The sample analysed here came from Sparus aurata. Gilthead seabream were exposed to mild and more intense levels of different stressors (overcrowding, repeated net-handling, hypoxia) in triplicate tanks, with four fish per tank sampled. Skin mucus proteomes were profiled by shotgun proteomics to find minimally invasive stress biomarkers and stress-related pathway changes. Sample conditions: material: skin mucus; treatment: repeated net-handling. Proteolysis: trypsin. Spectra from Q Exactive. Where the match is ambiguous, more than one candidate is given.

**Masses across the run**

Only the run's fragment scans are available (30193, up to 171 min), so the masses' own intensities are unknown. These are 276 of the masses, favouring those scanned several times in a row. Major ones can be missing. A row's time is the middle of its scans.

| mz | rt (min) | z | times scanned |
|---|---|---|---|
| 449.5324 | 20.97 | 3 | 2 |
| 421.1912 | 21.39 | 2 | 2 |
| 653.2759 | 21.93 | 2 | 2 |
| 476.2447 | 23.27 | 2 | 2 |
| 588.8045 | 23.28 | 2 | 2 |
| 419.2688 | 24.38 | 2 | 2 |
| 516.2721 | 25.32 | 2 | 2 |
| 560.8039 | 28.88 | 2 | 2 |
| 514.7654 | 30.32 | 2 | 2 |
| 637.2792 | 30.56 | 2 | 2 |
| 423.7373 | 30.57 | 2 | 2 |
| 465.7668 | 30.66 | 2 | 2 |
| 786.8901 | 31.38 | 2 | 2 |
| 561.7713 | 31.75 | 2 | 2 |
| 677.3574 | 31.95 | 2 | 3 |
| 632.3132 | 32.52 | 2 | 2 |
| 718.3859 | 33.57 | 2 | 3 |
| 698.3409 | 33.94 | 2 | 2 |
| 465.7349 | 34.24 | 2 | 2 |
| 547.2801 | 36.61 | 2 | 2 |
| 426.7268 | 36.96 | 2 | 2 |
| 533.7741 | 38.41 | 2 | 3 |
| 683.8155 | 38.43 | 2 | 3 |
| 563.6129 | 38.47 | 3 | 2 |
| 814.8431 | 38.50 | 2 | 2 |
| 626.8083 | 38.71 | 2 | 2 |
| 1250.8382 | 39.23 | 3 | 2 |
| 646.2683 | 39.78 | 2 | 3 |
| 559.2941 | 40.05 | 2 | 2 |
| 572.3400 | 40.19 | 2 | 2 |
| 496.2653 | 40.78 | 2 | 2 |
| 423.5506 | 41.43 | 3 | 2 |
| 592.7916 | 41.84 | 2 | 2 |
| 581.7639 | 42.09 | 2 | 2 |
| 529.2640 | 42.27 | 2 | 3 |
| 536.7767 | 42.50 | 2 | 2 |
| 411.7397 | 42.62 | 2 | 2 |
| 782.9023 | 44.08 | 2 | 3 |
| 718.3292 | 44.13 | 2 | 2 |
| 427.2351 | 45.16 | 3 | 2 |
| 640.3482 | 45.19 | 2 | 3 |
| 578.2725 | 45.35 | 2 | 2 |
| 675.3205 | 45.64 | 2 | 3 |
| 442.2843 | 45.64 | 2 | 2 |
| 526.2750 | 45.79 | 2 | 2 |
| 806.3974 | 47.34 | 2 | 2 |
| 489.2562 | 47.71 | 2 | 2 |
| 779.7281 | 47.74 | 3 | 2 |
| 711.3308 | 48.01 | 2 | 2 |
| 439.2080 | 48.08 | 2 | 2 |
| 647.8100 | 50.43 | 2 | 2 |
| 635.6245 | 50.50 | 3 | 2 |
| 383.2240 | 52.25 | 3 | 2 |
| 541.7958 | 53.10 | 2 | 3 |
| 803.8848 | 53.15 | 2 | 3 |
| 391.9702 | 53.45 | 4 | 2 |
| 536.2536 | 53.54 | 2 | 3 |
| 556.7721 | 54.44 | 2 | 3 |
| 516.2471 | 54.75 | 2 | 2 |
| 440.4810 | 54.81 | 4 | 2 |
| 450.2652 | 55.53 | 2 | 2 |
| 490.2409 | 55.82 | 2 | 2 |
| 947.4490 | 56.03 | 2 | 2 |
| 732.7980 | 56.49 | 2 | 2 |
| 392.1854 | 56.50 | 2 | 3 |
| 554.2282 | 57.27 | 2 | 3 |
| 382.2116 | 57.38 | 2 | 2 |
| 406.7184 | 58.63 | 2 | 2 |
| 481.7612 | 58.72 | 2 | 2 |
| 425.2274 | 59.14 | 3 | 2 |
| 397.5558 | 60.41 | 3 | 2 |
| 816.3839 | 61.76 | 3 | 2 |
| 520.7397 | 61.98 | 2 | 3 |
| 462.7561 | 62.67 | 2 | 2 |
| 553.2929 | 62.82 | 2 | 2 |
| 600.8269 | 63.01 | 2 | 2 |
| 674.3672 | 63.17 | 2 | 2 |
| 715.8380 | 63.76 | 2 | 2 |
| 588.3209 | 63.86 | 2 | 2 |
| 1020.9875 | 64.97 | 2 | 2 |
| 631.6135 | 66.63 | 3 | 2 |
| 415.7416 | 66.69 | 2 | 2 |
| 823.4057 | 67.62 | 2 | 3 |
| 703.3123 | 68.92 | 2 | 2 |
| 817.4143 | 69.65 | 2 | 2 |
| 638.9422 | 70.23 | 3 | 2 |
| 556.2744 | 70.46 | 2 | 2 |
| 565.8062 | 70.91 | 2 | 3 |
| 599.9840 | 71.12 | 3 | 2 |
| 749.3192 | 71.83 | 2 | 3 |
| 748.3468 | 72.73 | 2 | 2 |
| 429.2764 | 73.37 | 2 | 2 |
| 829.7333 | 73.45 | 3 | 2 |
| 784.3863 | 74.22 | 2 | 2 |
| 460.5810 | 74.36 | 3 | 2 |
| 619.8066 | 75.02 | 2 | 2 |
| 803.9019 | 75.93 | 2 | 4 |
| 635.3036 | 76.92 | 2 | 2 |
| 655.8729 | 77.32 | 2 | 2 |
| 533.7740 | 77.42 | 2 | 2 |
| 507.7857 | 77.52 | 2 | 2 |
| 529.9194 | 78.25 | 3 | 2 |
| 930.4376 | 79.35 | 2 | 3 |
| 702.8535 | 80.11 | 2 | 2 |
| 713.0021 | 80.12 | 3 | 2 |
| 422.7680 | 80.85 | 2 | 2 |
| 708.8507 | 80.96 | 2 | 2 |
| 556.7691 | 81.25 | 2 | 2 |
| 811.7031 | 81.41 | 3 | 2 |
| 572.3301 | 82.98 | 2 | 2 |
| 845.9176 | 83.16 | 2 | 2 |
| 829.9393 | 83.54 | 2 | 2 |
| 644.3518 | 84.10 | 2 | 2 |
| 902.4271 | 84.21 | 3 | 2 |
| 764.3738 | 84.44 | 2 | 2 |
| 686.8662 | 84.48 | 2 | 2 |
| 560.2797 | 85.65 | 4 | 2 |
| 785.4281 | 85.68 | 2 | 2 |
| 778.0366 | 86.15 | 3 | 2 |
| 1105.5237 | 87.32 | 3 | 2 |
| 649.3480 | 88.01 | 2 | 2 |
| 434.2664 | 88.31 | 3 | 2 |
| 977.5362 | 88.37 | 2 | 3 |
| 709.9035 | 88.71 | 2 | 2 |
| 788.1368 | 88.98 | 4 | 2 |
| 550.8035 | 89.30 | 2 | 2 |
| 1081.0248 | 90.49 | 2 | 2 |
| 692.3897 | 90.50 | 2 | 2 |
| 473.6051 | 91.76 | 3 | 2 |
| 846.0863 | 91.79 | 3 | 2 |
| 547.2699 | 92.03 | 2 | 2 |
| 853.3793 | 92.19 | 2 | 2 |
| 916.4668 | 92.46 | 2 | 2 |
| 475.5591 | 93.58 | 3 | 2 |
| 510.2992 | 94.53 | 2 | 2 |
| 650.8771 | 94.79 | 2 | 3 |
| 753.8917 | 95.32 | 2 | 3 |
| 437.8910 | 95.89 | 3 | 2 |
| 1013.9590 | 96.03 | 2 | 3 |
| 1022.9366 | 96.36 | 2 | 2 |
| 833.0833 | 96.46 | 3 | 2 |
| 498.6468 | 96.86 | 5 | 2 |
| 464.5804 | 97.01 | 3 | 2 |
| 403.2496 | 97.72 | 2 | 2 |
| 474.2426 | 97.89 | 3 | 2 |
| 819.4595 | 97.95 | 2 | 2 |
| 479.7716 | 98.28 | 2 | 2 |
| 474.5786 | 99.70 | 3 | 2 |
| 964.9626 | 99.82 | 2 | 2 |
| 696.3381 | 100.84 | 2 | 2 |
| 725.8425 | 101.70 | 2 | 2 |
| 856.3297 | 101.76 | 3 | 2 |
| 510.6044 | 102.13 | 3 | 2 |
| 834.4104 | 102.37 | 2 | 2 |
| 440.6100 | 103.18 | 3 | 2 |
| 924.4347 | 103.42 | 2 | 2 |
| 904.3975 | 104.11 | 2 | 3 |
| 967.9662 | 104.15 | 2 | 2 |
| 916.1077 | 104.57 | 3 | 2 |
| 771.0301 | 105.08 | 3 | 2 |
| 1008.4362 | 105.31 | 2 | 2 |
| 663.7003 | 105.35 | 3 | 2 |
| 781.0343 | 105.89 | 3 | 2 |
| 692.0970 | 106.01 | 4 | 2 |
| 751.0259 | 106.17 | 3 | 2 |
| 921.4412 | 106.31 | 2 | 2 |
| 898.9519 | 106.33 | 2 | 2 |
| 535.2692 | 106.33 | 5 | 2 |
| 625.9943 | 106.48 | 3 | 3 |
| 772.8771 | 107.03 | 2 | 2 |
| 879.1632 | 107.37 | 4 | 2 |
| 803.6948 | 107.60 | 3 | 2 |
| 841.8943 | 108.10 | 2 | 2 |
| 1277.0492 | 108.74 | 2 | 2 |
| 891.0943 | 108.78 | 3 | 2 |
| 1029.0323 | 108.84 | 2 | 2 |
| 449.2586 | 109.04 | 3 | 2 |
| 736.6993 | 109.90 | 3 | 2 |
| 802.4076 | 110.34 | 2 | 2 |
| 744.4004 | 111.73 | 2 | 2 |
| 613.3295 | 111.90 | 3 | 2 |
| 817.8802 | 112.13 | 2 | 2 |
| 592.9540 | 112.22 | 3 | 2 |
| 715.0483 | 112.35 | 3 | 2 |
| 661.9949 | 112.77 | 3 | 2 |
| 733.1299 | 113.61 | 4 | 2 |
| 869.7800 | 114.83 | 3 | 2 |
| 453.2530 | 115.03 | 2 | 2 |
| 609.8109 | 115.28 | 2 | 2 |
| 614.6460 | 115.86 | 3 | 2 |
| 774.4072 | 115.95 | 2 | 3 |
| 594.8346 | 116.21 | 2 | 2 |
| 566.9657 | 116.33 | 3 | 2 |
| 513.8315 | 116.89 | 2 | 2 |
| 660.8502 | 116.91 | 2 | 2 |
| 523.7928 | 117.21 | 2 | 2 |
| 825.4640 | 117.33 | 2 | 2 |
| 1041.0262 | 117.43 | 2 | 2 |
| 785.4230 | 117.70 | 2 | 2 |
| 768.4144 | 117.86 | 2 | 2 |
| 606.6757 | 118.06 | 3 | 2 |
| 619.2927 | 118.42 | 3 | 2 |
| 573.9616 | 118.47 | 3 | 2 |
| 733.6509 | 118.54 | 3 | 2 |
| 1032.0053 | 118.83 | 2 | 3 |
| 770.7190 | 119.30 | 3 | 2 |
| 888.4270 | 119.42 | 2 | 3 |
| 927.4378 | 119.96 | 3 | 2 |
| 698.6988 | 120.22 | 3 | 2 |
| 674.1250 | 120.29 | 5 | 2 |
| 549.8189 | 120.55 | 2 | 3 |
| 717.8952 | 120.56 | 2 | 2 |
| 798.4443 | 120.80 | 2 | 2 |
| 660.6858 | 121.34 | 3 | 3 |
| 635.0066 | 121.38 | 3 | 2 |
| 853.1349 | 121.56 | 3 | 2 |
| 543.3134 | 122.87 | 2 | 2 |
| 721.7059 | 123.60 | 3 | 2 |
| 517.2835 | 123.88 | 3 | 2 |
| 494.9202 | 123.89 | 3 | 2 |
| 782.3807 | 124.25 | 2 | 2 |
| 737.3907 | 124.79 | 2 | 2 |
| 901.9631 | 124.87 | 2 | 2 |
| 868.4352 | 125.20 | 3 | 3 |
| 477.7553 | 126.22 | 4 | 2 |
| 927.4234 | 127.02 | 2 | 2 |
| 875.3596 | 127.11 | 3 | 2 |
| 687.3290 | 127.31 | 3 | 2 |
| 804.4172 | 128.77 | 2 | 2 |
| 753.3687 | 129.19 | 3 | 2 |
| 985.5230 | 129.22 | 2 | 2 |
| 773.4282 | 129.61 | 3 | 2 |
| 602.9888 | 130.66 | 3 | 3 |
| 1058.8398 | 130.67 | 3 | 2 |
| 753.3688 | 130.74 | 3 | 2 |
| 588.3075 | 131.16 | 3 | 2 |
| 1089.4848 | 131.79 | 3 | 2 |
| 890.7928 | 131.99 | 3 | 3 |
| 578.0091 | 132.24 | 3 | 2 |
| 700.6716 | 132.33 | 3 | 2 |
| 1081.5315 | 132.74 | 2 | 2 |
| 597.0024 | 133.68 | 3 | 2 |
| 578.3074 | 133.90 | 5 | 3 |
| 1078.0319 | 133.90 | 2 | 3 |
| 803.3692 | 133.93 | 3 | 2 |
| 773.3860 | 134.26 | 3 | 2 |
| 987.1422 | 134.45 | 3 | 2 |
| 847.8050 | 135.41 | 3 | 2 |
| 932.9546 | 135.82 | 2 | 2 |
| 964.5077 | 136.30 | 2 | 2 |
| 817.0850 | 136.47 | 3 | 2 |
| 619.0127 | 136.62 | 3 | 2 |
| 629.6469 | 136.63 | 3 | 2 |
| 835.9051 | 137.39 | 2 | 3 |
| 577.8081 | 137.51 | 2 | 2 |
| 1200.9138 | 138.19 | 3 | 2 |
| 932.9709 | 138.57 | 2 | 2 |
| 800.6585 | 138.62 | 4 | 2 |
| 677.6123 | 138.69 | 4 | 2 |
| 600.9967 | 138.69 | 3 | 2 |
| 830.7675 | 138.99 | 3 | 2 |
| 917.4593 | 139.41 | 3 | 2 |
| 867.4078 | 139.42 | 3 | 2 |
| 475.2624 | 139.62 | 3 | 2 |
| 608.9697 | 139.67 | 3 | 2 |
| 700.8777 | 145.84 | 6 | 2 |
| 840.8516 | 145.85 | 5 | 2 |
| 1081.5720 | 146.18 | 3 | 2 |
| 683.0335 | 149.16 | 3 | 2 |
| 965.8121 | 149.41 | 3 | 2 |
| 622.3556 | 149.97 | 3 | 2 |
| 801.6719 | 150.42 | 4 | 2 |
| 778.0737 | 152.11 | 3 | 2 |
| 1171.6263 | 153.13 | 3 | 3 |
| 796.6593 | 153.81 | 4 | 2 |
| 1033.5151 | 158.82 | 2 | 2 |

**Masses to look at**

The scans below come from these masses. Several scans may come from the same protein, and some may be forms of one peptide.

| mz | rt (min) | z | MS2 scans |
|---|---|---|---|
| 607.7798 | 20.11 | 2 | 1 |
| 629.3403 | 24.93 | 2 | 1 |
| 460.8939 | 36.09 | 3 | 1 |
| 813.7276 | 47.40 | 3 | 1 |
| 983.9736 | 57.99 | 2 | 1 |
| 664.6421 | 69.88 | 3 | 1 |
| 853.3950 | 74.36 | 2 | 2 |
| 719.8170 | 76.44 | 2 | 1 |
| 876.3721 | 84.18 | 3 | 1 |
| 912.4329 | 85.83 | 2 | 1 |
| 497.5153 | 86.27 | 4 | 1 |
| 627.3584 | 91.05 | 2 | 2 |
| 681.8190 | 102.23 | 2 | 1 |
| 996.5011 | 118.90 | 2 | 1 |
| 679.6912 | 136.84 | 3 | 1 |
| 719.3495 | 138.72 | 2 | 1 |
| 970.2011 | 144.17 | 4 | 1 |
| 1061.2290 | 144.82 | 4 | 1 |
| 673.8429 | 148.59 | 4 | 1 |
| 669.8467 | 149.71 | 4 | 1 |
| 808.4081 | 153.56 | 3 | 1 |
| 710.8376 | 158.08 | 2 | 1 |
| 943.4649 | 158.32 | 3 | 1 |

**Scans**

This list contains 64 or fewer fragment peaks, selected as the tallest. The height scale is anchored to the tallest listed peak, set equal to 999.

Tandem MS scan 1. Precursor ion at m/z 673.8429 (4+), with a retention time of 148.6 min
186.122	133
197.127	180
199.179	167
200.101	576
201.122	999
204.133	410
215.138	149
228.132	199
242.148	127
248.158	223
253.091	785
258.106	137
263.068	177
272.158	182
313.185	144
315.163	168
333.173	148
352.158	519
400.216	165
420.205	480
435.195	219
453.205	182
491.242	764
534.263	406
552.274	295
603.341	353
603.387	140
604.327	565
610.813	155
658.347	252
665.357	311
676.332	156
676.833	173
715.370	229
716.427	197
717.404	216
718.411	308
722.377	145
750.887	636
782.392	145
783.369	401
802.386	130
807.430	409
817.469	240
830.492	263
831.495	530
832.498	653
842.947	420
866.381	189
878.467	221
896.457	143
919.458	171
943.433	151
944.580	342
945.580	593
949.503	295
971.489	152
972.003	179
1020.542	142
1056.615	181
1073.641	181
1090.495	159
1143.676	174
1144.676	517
Assignment: DHVTVIGAGVTLHEALAAADM(ox)LASEGK [very high]
Source protein: Transketolase (TKTL2, A0A671USA3)
Fragment annotation: 201.122 int VT | 253.091 b2 | 491.242 y5 | 750.887 b15^2+ | 604.327 y6 | 352.158 b3 | 420.205 y4 | 842.947 b17^2+ | 204.133 y2 | 807.430 b16^2+ | 534.263 b5-H2O | 665.357 b6 | 949.503 b10 | 552.274 b5 | 715.370 b14^2+ | 878.467 b18^2+ | 435.195 b4-H2O | 228.132 int AGV | 866.381 y8 | 272.158 int LAS | 453.205 b4 | 197.127 int TL-H2O | 263.068 int DM(ox) | 315.163 y3-H2O | 971.489 b20^2+ | 215.138 int TL | 333.173 y3 | 722.377 b7 | 258.106 int AAD | 186.122 y2-H2O | 802.386 y8-CH4SO | 242.148 int IGA

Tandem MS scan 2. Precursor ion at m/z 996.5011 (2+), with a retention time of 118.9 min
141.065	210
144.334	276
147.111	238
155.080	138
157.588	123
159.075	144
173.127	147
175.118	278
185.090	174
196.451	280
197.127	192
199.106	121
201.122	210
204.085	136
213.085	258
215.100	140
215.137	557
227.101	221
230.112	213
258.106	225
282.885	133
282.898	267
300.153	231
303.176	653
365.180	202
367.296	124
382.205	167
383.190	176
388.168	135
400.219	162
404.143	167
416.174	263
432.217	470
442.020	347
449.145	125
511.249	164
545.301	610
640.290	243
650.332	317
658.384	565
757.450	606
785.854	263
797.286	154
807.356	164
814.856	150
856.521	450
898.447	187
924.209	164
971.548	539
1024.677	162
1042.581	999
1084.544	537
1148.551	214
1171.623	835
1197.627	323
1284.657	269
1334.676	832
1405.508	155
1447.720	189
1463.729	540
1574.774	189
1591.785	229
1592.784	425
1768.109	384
Assignment: EIGTQEYEADVVILEQR [very high]
Source protein: RNA helicase (DHX58, A0A671XPU7)
Fragment annotation: 1042.581 y9 | 1171.623 y10 | 1334.676 y11 | 303.176 y2 | 545.301 y4 | 757.450 y6 | 658.384 y5 | 215.137 a2 | 1463.729 y12 | 971.548 y8 | 432.217 y3 | 856.521 y7 | 1592.784 y13 13C | 175.118 y1 | 416.174 int GTQE | 640.290 b6-H2O | 300.153 b3 | 1591.785 y13 | 258.106 int QE | 230.112 int TQ | 141.065 int GT-H2O | 383.190 b4-H2O | 511.249 b5-H2O | 400.219 int IGTQ | 159.075 int GT | 215.100 int DV

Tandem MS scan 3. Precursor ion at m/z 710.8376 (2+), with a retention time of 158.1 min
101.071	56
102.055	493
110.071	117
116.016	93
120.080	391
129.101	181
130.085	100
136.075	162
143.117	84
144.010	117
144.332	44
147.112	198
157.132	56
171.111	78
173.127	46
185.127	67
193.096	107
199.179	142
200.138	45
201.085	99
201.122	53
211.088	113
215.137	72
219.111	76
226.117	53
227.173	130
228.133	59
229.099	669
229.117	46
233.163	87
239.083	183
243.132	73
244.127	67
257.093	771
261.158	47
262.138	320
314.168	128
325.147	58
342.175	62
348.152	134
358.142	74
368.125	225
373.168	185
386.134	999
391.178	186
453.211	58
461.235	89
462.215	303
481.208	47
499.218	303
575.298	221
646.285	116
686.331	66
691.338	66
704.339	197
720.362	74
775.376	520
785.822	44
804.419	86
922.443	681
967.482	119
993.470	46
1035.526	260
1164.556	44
Assignment: C(pyrocam)LELFAELAEDK [moderate]
Source protein: Heat shock protein 90, alpha (cytosolic), class B member 1 (HSP90AB1, A0A671UEE4), if the peptide is right
Fragment annotation: 386.134 b3 | 257.093 b2 | 922.443 y8 | 229.099 a2 | 775.376 y7 | 102.055 Imm-E | 120.080 Imm-F | 262.138 y2 | 462.215 y4 | 499.218 b4 | 1035.526 y9 | 368.125 b3-H2O | 575.298 y5 | 147.112 y1 | 704.339 y6 | 391.178 y3 | 373.168 y3-H2O | 239.083 b2-H2O | 129.101 y1-H2O | 348.152 int FAE | 314.168 int AEL | 646.285 b5 | 130.085 y1-NH3 | 201.085 int AE | 116.016 a1 | 461.235 int ELFA | 233.163 int LF-CO | 219.111 int FA | 358.142 a3 | 243.132 int LE | 215.137 int LE-CO | 244.127 y2-H2O | 185.127 int LA | 686.331 y6-H2O | 453.211 y8-NH3^2+ | 157.132 int LA-CO | 261.158 int LF | 481.208 b4-H2O

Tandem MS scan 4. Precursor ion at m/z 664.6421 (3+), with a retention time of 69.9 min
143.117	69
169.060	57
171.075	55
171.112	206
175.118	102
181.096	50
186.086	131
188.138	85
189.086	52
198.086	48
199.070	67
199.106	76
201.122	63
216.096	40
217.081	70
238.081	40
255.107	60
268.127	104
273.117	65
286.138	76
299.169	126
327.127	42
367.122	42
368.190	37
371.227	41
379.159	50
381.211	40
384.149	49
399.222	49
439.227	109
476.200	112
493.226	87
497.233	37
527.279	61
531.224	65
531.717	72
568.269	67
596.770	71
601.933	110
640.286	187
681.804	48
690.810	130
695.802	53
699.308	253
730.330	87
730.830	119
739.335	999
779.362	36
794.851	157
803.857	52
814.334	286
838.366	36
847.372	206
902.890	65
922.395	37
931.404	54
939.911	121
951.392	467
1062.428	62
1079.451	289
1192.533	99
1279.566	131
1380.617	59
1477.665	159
Assignment: LGQSEPTSLQHDMETYR [very high]
Source protein: Transketolase (TKTL2, A0A671USA3)
Fragment annotation: 739.335 y12^2+ | 951.392 y7 | 1079.451 y8 | 814.334 y6 | 699.308 y5 | 171.112 b2 | 847.372 y14^2+ | 640.286 y10^2+ | 1477.665 y12 | 794.851 y13-H2O^2+ | 186.086 int GQ | 1279.566 y10 | 690.810 y11^2+ | 299.169 b3 | 939.911 y16^2+ | 730.830 y12-H2O^2+ 13C | 476.200 y7^2+ | 439.227 y3 | 268.127 int PTS-H2O | 175.118 y1 | 1192.533 y9 | 730.330 y12-H2O^2+ | 199.106 int PT | 286.138 int PTS | 531.717 y8-NH3^2+ | 596.770 y9^2+ | 217.081 int SE | 143.117 a2 | 568.269 y4 | 199.070 int SE-H2O | 531.224 y8-H2O^2+ | 273.117 int GQS | 902.890 y15-NH3^2+ | 201.122 int SL | 1062.428 y8-NH3 | 527.279 int PTSLQ | 255.107 int GQS-H2O | 1380.617 y11 | 171.075 int TS-H2O | 931.404 y16-NH3^2+ | 803.857 y13^2+ | 189.086 int TS | 181.096 int PT-H2O | 399.222 int PTSL | 198.086 int QS-H2O | 681.804 y11-H2O^2+ | 216.096 int QS | 368.190 b4-H2O | 497.233 b5-H2O | 838.366 y14-H2O^2+

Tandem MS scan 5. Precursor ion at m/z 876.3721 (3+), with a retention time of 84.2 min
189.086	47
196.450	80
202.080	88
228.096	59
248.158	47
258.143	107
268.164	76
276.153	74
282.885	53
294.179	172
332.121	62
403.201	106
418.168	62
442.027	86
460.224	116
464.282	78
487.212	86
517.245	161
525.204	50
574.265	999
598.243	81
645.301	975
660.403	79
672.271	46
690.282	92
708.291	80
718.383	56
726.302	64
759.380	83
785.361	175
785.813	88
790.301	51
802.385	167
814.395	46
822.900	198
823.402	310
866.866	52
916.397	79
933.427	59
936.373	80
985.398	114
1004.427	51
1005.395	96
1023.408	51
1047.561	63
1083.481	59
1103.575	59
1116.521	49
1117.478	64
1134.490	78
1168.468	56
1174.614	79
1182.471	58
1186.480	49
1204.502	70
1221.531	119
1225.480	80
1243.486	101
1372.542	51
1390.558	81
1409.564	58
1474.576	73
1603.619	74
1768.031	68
Assignment: no reliable match

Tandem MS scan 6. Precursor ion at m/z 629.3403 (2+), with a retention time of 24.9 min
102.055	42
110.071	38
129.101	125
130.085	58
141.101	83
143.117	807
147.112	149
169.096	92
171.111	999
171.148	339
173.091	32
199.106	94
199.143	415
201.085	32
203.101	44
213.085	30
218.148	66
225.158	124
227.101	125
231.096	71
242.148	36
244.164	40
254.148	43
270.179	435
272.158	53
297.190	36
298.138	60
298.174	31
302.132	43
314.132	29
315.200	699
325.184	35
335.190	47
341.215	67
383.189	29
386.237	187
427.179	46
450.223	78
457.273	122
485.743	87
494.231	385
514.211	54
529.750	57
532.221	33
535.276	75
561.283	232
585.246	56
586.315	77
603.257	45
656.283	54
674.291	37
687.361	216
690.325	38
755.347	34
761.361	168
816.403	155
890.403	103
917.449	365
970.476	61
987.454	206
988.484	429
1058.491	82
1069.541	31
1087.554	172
Assignment: AVVATETEAAPAK [very high]
Source protein: Erythrocyte membrane protein band 4.1 like 3 (EPB41L3, A0A671VS44)
Fragment annotation: 171.111 b2 | 143.117 a2 | 315.200 y3 | 270.179 b3 | 988.484 y10 | 917.449 y9 | 687.361 y7 | 386.237 y4 | 1087.554 y11 | 816.403 y8 | 147.112 y1 | 129.101 y1-H2O | 457.273 y5 | 169.096 int AP | 485.743 y10-H2O^2+ | 141.101 int AP-CO | 450.223 y9-H2O^2+ | 586.315 y6 | 535.276 y11-H2O^2+ | 231.096 int TE | 341.215 b4 | 218.148 y2 | 970.476 y10-H2O | 130.085 y1-NH3 | 272.158 int VAT | 203.101 int TE-CO | 302.132 int ATE | 254.148 int VAT-H2O | 102.055 Imm-E | 297.190 y3-H2O | 173.091 int AT | 201.085 int EA | 1069.541 y11-H2O | 298.174 y3-NH3 | 213.085 int TE-H2O
Probably mixed in: VVAPEAEPESTK, charge 2, m/z 628.82; its peaks: 199.143 b2 | 335.190 y3 | 561.283 y5 | 690.325 y6 | 761.361 y7 | 890.403 y8 | 987.454 y9 | 1058.491 y10

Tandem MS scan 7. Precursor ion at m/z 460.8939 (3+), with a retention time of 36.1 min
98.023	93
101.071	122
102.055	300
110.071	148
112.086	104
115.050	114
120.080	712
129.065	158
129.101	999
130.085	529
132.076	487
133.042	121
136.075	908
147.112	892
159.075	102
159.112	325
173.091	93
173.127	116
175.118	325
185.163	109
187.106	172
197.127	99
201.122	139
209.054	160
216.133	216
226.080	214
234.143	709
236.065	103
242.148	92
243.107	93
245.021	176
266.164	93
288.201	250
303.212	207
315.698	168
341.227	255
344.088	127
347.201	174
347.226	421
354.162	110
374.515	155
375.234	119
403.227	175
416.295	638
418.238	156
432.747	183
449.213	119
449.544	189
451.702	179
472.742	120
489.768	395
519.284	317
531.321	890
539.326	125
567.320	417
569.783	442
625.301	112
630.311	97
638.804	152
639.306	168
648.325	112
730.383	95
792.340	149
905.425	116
Assignment: NQC(cam)NDRFVLSK [very high]
Source protein: Transketolase (TKTL2, A0A671USA3)
Fragment annotation: 129.101 y1-H2O | 147.112 y1 | 120.080 Imm-F | 234.143 y2 | 130.085 y1-NH3 | 569.783 y9^2+ | 347.226 y3 | 489.768 y8^2+ | 216.133 y2-H2O | 226.080 b2-NH3 | 432.747 y7^2+ | 101.071 Imm-Q | 133.042 Imm-C(cam) | 375.234 y6^2+ | 625.301 y10-NH3^2+ | 112.086 Imm-R-NH3 | 243.107 b2

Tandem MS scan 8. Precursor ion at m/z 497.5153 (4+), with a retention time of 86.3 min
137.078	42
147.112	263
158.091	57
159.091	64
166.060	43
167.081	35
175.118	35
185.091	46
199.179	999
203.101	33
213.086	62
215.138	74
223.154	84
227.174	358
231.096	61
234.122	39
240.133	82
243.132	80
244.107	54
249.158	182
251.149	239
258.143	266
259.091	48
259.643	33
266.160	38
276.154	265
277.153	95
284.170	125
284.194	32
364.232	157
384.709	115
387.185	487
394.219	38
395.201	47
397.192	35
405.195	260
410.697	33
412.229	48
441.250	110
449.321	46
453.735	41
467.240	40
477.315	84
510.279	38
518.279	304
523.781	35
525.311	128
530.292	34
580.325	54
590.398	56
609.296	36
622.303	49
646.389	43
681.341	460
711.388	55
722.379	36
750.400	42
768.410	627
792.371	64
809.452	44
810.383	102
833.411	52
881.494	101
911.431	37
Assignment: IILHLKDDQTEYIEEK [very high]
Source protein: Heat shock protein 90, alpha (cytosolic), class B member 1 (HSP90AB1, A0A671UEE4)
Fragment annotation: 199.179 a2 | 387.185 y3-H2O | 681.341 y5 | 227.174 b2 | 518.279 y4 | 258.143 y2-H2O | 276.154 y2 | 147.112 y1 | 405.195 y3 | 251.149 int LH | 249.158 int YI-CO | 364.232 int ILH | 810.383 y6 | 277.153 int YI | 223.154 int LH-CO | 477.315 b4 | 243.132 int IE | 215.138 int IE-CO | 792.371 y6-H2O | 213.086 int TE-H2O | 231.096 int TE | 590.398 b5 | 580.325 b10-H2O^2+ | 259.091 int EE | 449.321 a4 | 911.431 y7 | 530.292 b9-NH3^2+ | 259.643 y4^2+ | 203.101 y3^2+
Probably mixed in: LLGWIQHK, charge 2, m/z 497.80; its peaks: 284.170 y2 | 284.194 b3 | 412.229 y3 | 525.311 y4 | 711.388 y5 | 768.410 y6 | 881.494 y7

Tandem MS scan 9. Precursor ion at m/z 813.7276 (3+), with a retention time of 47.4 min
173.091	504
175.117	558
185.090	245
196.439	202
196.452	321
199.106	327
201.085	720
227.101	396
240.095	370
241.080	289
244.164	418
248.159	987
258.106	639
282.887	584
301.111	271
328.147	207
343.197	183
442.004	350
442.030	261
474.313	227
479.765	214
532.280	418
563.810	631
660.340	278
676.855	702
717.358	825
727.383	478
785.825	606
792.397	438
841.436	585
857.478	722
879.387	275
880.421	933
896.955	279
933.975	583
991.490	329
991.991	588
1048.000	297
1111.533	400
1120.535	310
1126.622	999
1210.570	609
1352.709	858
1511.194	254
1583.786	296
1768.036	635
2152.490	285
Assignment: AEQEDGQVETPEPATPLRQDTK [high]
Source protein: Erythrocyte membrane protein band 4.1 like 3 (EPB41L3, A0A671VS44)
Fragment annotation: 1126.622 y10 | 248.159 y2 | 1352.709 y12 | 857.478 y7 | 201.085 b2 | 676.855 y12^2+ | 258.106 int EQ | 563.810 y10^2+ | 991.991 y18^2+ 13C | 841.436 y15^2+ | 933.975 y17^2+ | 173.091 a2 | 727.383 y13^2+ | 1111.533 y20-NH3^2+ | 227.101 int PE | 240.095 int EQ-H2O | 991.490 y18^2+ | 199.106 int TP | 896.955 y16-NH3^2+ | 301.111 int DGQ | 479.765 y8^2+ | 328.147 int ETP

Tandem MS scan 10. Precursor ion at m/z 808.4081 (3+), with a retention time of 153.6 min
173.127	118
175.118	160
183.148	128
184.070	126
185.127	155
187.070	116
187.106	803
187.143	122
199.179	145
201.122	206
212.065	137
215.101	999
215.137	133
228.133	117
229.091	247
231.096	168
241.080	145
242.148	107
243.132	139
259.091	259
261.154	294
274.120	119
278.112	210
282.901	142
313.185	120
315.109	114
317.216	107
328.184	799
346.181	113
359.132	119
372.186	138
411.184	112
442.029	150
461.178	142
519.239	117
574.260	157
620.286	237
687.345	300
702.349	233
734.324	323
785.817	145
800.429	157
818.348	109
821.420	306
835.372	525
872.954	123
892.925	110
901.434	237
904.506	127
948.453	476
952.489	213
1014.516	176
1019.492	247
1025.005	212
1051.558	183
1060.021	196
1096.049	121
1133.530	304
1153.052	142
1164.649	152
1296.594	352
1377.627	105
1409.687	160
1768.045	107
Assignment: DVIIC(cam)TAQILYNALTNTEENK [very high]
Source protein: RNA helicase (DHX58, A0A671XPU7)
Fragment annotation: 215.101 b2 | 187.106 a2 | 328.184 b3 | 835.372 y7 | 948.453 y8 | 1296.594 y11 | 734.324 y6 | 1133.530 y10 | 261.154 y2 | 259.091 int EE | 1019.492 y9 | 620.286 y5 | 901.434 b8 | 702.349 b6 | 278.112 int YN | 1014.516 b9 | 231.096 int TE | 1409.687 y12 | 185.127 int AL | 241.080 int EE-H2O | 461.178 int C(cam)TAQ | 372.186 y3-H2O | 215.137 int LT | 187.143 int LT-CO | 1096.049 y19-H2O^2+ | 313.185 int AQI | 274.120 int IC(cam) | 519.239 y4 | 818.348 y7-NH3 | 242.148 int QI

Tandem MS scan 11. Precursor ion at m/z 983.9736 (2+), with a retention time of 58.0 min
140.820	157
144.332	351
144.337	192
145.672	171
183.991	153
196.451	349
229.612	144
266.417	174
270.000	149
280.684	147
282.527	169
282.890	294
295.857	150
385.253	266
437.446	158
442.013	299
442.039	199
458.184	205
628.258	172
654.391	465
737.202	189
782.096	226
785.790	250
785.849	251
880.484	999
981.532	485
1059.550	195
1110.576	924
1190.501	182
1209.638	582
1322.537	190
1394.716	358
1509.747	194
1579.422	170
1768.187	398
Against scan 9, the neutral mass is about 472.23 Da lighter. Shifted by that mass: that scan's y7 to 385.253 (y3 here), y10 to 654.391 (y6 here), y12 to 880.484 (y8 here).
Assignment: AEQEDGQVETPEPATPLR [high]
Source protein: Erythrocyte membrane protein band 4.1 like 3 (EPB41L3, A0A671VS44)
Fragment annotation: 880.484 y8 | 1110.576 y10 | 1209.638 y11 | 981.532 y9 | 654.391 y6 | 1394.716 y13 | 385.253 y3 | 458.184 b4 | 1509.747 y14

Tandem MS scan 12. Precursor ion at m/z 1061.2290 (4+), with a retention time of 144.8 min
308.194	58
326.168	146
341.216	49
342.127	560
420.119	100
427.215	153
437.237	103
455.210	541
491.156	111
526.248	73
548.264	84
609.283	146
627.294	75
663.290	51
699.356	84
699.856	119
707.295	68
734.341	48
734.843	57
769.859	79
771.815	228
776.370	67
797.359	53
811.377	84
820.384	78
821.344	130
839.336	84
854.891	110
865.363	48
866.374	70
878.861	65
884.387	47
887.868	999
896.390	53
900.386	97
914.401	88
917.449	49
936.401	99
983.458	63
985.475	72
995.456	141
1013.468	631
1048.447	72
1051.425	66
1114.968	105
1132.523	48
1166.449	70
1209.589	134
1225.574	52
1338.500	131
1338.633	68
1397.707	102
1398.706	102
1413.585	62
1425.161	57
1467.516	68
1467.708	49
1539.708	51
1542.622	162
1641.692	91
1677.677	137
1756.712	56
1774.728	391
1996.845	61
Assignment: LGLGIDDDDVPVEEATSTSVPDEIPPLEGDDDASRMEEVD [high]
Source protein: Heat shock protein 90, alpha (cytosolic), class B member 1 (HSP90AB1, A0A671UEE4)
Fragment annotation: 887.868 y16^2+ | 1013.468 b10 | 342.127 int PDE | 455.210 int PVEE | 1774.728 y16 | 609.283 int PPLEGD | 326.168 int PVE | 995.456 b10-H2O | 1677.677 y15 | 1209.589 b12 | 1338.500 y12 | 1114.968 y20^2+ | 437.237 int EIPP | 936.401 y8 | 914.401 b9 | 839.336 y15^2+ | 627.294 int PVEEAT | 526.248 int PVEEA | 985.475 a10 | 1166.449 y10 | 1338.633 b13 | 1051.425 y9 | 878.861 y16-H2O^2+ | 308.194 int IPP | 1756.712 y16-H2O | 896.390 b9-H2O | 341.216 b4 | 865.363 y7

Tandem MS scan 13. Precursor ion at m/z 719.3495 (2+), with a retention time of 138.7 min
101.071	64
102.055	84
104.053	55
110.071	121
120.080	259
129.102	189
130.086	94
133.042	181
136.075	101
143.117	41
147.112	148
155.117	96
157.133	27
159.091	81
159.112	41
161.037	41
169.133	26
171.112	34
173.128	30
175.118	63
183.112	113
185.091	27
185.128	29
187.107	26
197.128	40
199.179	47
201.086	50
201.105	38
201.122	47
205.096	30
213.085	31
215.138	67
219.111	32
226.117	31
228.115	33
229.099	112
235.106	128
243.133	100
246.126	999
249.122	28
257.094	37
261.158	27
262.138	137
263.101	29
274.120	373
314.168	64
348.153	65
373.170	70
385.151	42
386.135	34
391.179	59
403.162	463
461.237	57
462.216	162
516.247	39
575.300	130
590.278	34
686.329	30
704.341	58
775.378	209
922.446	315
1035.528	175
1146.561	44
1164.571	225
Assignment: C(cam)LELFAELAEDK [very high]
Source protein: Heat shock protein 90, alpha (cytosolic), class B member 1 (HSP90AB1, A0A671UEE4)
Fragment annotation: 246.126 a2 | 403.162 b3 | 274.120 b2 | 922.446 y8 | 120.080 Imm-F | 1164.571 y10 | 775.378 y7 | 129.102 y1-H2O | 133.042 a1 | 1035.528 y9 | 462.216 y4 | 147.112 y1 | 262.138 y2 | 575.300 y5 | 243.133 int LE | 130.086 y1-NH3 | 102.055 Imm-E | 373.170 y3-H2O | 215.138 int LE-CO | 348.153 int FAE | 314.168 int AEL | 391.179 y3 | 704.341 y6 | 461.237 int ELFA | 201.086 int AE | 1146.561 y10-H2O | 385.151 b3-H2O | 516.247 b4 | 219.111 int FA | 686.329 y6-H2O | 185.128 int LA | 157.133 int LA-CO | 261.158 int LF

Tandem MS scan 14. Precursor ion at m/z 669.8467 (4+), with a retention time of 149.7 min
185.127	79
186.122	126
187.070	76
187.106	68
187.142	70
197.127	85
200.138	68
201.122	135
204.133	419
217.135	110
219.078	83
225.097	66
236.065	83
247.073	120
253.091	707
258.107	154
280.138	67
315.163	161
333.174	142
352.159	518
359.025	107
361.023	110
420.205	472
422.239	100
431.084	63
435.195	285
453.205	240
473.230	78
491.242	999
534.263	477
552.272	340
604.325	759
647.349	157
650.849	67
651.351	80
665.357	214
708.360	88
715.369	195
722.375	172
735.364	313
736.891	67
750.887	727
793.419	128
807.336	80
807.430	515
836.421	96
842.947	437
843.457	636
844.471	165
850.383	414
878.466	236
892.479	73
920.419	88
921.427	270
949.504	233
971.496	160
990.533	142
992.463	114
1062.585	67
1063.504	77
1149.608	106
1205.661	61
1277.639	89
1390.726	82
Relative to scan 1, this peptide measures about 15.98 Da lighter. The peaks in common include that scan's b17^2+, b18^2+, b20^2+, y2, y3, y4, y5 and y6. Moved by the same mass: that scan's y8 to 850.383.
Assignment: DHVTVIGAGVTLHEALAAADMLASEGK [very high]
Source protein: Transketolase (TKTL2, A0A671USA3)
Fragment annotation: 491.242 y5 | 604.325 y6 | 750.887 b15^2+ | 253.091 b2 | 352.159 b3 | 807.430 b16^2+ | 534.263 b5-H2O | 420.205 y4 | 842.947 b17^2+ | 204.133 y2 | 850.383 y8 | 552.272 b5 | 735.364 y7 | 435.195 b4-H2O | 921.427 y9 | 453.205 b4 | 878.466 b18^2+ | 949.504 b10 | 665.357 b6 | 715.369 b14^2+ | 722.375 b7 | 315.163 y3-H2O | 971.496 b20^2+ | 647.349 b6-H2O | 258.107 int AAD | 333.174 y3 | 201.122 int VT | 793.419 b8 | 186.122 y2-H2O | 247.073 int DM | 992.463 y10 | 219.078 int DM-CO | 651.351 b13^2+ 13C | 185.127 int AL | 473.230 y5-H2O | 1063.504 y11 | 187.070 int AD | 187.106 y2-NH3 | 650.849 b13^2+ | 225.097 a2

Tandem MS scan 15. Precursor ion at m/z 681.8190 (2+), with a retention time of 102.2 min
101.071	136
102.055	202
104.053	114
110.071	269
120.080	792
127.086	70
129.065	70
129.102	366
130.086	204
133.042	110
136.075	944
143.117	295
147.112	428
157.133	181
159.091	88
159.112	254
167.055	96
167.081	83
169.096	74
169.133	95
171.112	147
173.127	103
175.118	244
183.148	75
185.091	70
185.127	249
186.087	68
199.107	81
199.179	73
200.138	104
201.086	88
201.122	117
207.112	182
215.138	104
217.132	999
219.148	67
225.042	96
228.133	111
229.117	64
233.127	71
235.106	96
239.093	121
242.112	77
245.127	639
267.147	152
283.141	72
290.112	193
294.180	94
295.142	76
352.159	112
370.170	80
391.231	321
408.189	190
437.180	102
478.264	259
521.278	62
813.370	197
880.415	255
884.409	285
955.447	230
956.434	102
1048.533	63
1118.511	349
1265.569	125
Assignment: PFYAAGYDSPFK [very high]
Source protein: Heme binding protein 2 (HEBP2, A0A671XDL5)
Fragment annotation: 217.132 a2 | 136.075 Imm-Y | 120.080 Imm-F | 245.127 b2 | 147.112 y1 | 129.102 y1-H2O | 1118.511 y10 | 391.231 y3 | 884.409 y8 | 478.264 y4 | 955.447 y9 | 130.086 y1-NH3 | 813.370 y7 | 408.189 b3 | 207.112 int YA-CO | 101.071 int AG-CO | 1265.569 y11 | 235.106 int YA | 294.180 y2 | 167.081 int SP-H2O | 370.170 y6-NH3^2+ | 185.091 int SP | 129.065 int AG

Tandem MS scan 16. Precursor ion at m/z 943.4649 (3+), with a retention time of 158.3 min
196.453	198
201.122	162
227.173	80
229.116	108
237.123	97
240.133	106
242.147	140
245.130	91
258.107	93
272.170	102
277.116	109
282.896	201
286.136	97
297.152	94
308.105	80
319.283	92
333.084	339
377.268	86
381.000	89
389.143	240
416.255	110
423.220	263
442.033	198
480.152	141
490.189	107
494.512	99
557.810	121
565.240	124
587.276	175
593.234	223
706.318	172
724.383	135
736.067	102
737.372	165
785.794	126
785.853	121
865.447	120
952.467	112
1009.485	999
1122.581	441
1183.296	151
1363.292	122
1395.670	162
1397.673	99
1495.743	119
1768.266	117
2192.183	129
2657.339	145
Assignment: GDC(cam)FILDLGETIVSWIGSQSNIFEK [high]
Source protein: Macrophage-capping protein (CAPG, A0A671VU84)
Fragment annotation: 1009.485 y9 | 1122.581 y10 | 333.084 b3 | 423.220 y3 | 593.234 b5 | 706.318 b6 | 737.372 y6 | 201.122 int LD-CO | 1395.670 y12 | 480.152 b4 | 565.240 a5 | 865.447 y7 | 952.467 y8 | 277.116 int FE | 229.116 int LD | 286.136 int DLG | 308.105 int C(cam)F | 227.173 int IL

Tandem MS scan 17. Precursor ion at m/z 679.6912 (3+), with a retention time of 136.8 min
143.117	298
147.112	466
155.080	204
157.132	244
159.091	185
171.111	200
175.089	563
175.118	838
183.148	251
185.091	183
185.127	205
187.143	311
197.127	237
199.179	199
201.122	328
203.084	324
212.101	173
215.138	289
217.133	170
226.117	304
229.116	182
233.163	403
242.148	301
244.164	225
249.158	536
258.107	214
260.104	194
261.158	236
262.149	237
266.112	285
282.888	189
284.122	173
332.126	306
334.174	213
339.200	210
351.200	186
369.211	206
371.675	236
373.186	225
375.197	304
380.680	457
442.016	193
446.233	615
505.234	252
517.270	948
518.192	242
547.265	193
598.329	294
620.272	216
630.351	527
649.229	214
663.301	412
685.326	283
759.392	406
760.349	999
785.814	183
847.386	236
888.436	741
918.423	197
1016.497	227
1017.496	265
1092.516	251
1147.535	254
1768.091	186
Assignment: EGPLPQILGLTASPGTGGESR [high]
Source protein: RNA helicase (DHX58, A0A671XPU7)
Fragment annotation: 760.349 y8 | 175.118 y1 | 380.680 y8^2+ | 663.301 y7 | 266.112 b3-H2O | 505.234 y5 | 262.149 y2 | 371.675 y8-H2O^2+ | 847.386 y9 | 339.200 int LPQ | 918.423 y10 | 284.122 b3
Probably mixed in: AMEADMLQMQEELAAAER, charge 3, m/z 679.64; its peaks: 203.084 b2 | 332.126 b3 | 375.197 y3 | 446.233 y4 | 517.270 y5 | 518.192 b5 | 630.351 y6 | 649.229 b6 | 759.392 y7 | 888.436 y8 | 1016.497 y9 | 1147.535 y10

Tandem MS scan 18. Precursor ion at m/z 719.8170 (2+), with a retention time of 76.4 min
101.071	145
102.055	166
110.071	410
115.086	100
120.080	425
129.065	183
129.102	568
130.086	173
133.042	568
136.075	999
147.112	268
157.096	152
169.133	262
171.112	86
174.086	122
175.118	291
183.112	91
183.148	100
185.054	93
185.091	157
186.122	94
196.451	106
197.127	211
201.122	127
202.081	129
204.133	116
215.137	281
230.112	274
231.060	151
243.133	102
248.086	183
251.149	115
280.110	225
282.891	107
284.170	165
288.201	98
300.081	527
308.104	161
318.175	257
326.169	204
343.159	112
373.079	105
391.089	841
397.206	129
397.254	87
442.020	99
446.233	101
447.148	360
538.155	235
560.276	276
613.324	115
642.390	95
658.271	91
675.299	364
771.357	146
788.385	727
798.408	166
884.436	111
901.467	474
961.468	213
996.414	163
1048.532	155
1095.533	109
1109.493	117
Assignment: DDC(cam)FILDNGANGK [very high]
Source protein: Macrophage-capping protein (CAPG, A0A671VU84)
Fragment annotation: 391.089 b3 | 788.385 y8 | 129.102 y1-H2O | 133.042 Imm-C(cam) | 901.467 y9 | 120.080 Imm-F | 675.299 y7 | 560.276 y6 | 147.112 y1 | 318.175 y3 | 538.155 b4 | 130.086 y1-NH3 | 1048.532 y10 | 231.060 b2 | 771.357 y8-NH3 | 204.133 y2 | 343.159 int LDN | 884.436 y9-NH3 | 373.079 b3-H2O | 446.233 y5 | 186.122 y2-H2O | 658.271 y7-NH3

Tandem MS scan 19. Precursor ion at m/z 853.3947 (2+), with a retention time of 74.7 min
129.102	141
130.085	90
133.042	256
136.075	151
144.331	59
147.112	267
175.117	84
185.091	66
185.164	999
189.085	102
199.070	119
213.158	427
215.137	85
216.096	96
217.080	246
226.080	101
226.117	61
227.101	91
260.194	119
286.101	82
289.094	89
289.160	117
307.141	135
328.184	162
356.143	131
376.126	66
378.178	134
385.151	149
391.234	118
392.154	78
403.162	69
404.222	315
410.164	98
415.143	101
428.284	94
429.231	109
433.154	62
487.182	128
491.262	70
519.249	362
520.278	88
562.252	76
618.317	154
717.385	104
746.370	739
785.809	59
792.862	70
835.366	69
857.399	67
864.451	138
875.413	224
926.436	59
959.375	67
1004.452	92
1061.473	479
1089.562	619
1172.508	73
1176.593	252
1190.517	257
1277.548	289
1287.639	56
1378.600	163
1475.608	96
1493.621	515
Assignment: IVDTSEGEEPEEMLK [very high]
Source protein: Macrophage-capping protein (CAPG, A0A671VU84)
Fragment annotation: 185.164 a2 | 746.370 y6 | 1493.621 y13 | 1061.473 y9 | 213.158 b2 | 1277.548 y11 | 147.112 y1 | 1190.517 y10 | 217.080 int DT | 875.413 y7 | 1378.600 y12 | 328.184 b3 | 129.102 y1-H2O | 356.143 int EEP | 487.182 int PEEM | 260.194 y2 | 199.070 int DT-H2O | 391.234 y3 | 429.231 b4 | 189.085 int TS | 1475.608 y13-H2O | 1004.452 y8 | 227.101 int EP | 130.085 y1-NH3 | 520.278 y4 | 1172.508 y10-H2O | 857.399 y7-H2O | 433.154 int DTSE

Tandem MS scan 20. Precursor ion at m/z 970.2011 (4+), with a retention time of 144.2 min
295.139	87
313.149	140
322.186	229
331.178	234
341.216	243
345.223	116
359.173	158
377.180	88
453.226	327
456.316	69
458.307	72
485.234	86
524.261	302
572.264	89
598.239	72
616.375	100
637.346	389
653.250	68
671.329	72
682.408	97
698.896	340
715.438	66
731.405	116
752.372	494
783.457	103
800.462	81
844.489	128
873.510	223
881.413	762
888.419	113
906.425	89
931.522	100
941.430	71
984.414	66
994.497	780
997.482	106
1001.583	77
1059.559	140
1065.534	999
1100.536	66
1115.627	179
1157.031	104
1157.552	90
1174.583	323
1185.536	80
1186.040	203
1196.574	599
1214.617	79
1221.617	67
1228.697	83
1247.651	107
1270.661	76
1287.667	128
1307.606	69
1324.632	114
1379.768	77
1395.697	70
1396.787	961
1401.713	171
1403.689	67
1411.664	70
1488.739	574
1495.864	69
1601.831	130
Assignment: MGAVSQTNVNLVGSHC(cam)GVSIGEDGPSQMALEDLAMFR [high]
Source protein: Transketolase (TKTL2, A0A671USA3)
Fragment annotation: 1065.534 y9 | 994.497 y8 | 881.413 y7 | 1196.574 y10 | 752.372 y6 | 637.346 y5 | 453.226 y3 | 524.261 y4 | 331.178 a4 | 322.186 y2 | 1186.040 b24^2+ 13C | 359.173 b4 | 313.149 int PSQ | 1324.632 y11 | 888.419 b9 | 997.482 b20-H2O^2+ | 1157.031 b23^2+ | 906.425 b18^2+ | 295.139 int PSQ-H2O | 1185.536 b24^2+ | 1214.617 b12 | 941.430 b19-NH3^2+ | 1411.664 y12 | 1307.606 y11-NH3

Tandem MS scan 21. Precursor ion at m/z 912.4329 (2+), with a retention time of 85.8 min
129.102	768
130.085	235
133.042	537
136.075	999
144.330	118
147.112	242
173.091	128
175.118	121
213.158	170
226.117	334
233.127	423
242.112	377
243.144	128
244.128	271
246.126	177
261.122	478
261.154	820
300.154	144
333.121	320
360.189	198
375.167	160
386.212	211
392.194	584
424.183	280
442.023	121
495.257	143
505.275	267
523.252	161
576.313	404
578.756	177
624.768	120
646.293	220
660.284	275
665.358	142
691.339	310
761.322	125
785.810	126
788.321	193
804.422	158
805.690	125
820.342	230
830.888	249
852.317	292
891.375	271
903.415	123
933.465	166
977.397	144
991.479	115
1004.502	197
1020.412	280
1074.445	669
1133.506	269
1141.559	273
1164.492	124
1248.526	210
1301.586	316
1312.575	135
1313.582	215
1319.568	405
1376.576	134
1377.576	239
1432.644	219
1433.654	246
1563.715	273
Assignment: unassigned
Part of the spectrum fits: IVHSIDYYNTC(cam)EYPSEDEMPNR, charge 3, m/z 911.39; its peaks: 175.118 y1 | 213.158 b2 | 386.212 y3 | 665.358 b6 | 761.322 y6 | 977.397 y8 | 1074.445 y9

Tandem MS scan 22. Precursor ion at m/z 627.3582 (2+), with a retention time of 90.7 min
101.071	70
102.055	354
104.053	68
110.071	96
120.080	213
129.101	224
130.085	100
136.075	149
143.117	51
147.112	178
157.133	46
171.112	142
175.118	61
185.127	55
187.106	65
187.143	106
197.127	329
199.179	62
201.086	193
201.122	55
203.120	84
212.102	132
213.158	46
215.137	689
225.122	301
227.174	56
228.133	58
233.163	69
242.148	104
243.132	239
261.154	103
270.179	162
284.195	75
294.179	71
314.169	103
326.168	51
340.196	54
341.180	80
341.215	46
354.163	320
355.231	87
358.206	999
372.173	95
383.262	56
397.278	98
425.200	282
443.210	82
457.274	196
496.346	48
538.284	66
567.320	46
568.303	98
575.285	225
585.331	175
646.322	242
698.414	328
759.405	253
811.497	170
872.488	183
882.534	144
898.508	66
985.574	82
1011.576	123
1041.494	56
Assignment: ELEALIQVPNK [very high]
Source protein: Transketolase (TKTL2, A0A671USA3)
Fragment annotation: 358.206 y3 | 215.137 a2 | 102.055 a1 | 197.127 int VP | 698.414 y6 | 354.163 b3-H2O | 225.122 b2-H2O | 425.200 b4-H2O | 243.132 b2 | 129.101 y1-H2O | 457.274 y4 | 201.086 int EA | 147.112 y1 | 585.331 y5 | 811.497 y7 | 882.534 y8 | 212.102 int PN | 1011.576 y9 | 242.148 int IQ | 314.169 int LEA | 261.154 y2 | 130.085 y1-NH3 | 568.303 y5-NH3 | 372.173 b3 | 355.231 int LIQ | 443.210 b4 | 341.180 y3-NH3 | 101.071 Imm-Q | 538.284 b5-H2O | 199.179 int LI-CO | 228.133 int QV | 227.174 int LI | 185.127 int AL | 340.196 y3-H2O | 341.215 int IQV | 157.133 int AL-CO

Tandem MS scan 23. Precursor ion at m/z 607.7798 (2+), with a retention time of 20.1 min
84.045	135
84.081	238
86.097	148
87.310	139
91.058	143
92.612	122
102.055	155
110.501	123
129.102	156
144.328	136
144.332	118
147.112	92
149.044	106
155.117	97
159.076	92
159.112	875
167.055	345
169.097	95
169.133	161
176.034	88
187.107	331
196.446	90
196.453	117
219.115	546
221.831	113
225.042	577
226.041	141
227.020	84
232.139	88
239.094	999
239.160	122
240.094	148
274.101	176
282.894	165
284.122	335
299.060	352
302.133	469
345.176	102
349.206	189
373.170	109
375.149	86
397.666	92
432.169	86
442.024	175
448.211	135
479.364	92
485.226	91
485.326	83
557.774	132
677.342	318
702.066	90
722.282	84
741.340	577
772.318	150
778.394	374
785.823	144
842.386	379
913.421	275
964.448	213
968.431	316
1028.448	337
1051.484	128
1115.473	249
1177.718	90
Assignment: VSDATGSM(ox)TTTK [very high]
Source protein: Macrophage-capping protein (CAPG, A0A671VU84)
Fragment annotation: 159.112 a2 | 741.340 y7 | 302.133 b3 | 842.386 y8 | 778.394 y8-CH4SO | 1028.448 y10 | 284.122 b3-H2O | 187.107 b2 | 677.342 y7-CH4SO | 913.421 y9 | 1115.473 y11 | 84.081 Imm-K-NH3 | 964.448 y10-CH4SO | 349.206 y3 | 274.101 int SDA | 129.102 y1-H2O | 448.211 y9-H2O^2+ | 1051.484 y11-CH4SO | 373.170 b4 | 345.176 a4 | 169.097 b2-H2O | 147.112 y1 | 375.149 int SDAT

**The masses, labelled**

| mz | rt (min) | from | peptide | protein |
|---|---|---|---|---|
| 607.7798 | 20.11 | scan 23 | VSDATGSM(ox)TTTK | CAPG |
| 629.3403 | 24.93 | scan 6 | AVVATETEAAPAK | EPB41L3 |
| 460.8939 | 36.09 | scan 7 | NQC(cam)NDRFVLSK | TKTL2 |
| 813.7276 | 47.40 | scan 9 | AEQEDGQVETPEPATPLRQDTK | EPB41L3 |
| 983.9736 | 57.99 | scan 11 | AEQEDGQVETPEPATPLR | EPB41L3 |
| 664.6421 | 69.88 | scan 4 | LGQSEPTSLQHDMETYR | TKTL2 |
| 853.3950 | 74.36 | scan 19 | IVDTSEGEEPEEMLK | CAPG |
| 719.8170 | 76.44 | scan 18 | DDC(cam)FILDNGANGK | CAPG |
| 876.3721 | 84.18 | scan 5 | not assigned | - |
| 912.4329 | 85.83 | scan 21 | not assigned | - |
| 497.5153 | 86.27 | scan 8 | IILHLKDDQTEYIEEK | HSP90AB1 |
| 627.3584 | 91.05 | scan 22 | ELEALIQVPNK | TKTL2 |
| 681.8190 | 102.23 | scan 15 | PFYAAGYDSPFK | HEBP2 |
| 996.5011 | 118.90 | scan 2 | EIGTQEYEADVVILEQR | DHX58 |
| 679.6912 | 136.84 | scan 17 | EGPLPQILGLTASPGTGGESR | DHX58 |
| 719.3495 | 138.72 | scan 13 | C(cam)LELFAELAEDK | HSP90AB1 |
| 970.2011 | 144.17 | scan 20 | MGAVSQTNVNLVGSHC(cam)GVSIGEDGPSQMALEDLAMFR | TKTL2 |
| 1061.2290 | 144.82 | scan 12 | LGLGIDDDDVPVEEATSTSVPDEIPPLEGDDDASRMEEVD | HSP90AB1 |
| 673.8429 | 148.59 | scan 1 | DHVTVIGAGVTLHEALAAADM(ox)LASEGK | TKTL2 |
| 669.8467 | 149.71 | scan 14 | DHVTVIGAGVTLHEALAAADMLASEGK | TKTL2 |
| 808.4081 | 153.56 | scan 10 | DVIIC(cam)TAQILYNALTNTEENK | DHX58 |
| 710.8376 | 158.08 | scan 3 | C(pyrocam)LELFAELAEDK (uncertain) | HSP90AB1, if the peptide is right |
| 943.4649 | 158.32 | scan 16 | GDC(cam)FILDLGETIVSWIGSQSNIFEK | CAPG |

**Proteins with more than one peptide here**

- Scans 1, 4, 7, 14, 20 and 22: 5 peptides of Transketolase (TKTL2, A0A671USA3). These scans cover residues 70-80, 192-208, 281-291, 411-447 and 510-536 of its 632 residues.
- Scans 2, 10 and 17: 3 peptides of RNA helicase (DHX58, A0A671XPU7). These scans cover residues 130-150, 189-209 and 285-301 of its 709 residues.
- Scans 6, 9 and 11: 3 peptides of Erythrocyte membrane protein band 4.1 like 3 (EPB41L3, A0A671VS44). These scans cover residues 395-416 and 774-786 of its 1243 residues.
- Scans 8, 12 and 13: 3 peptides of Heat shock protein 90, alpha (cytosolic), class B member 1 (HSP90AB1, A0A671UEE4). These scans cover residues 233-248, 469-480 and 743-782 of its 782 residues. Scan 3 may belong here too.
- Scans 16, 18, 19 and 23: 4 peptides of Macrophage-capping protein (CAPG, A0A671VU84). These scans cover residues 177-201, 222-236, 266-277 and 292-304 of its 361 residues.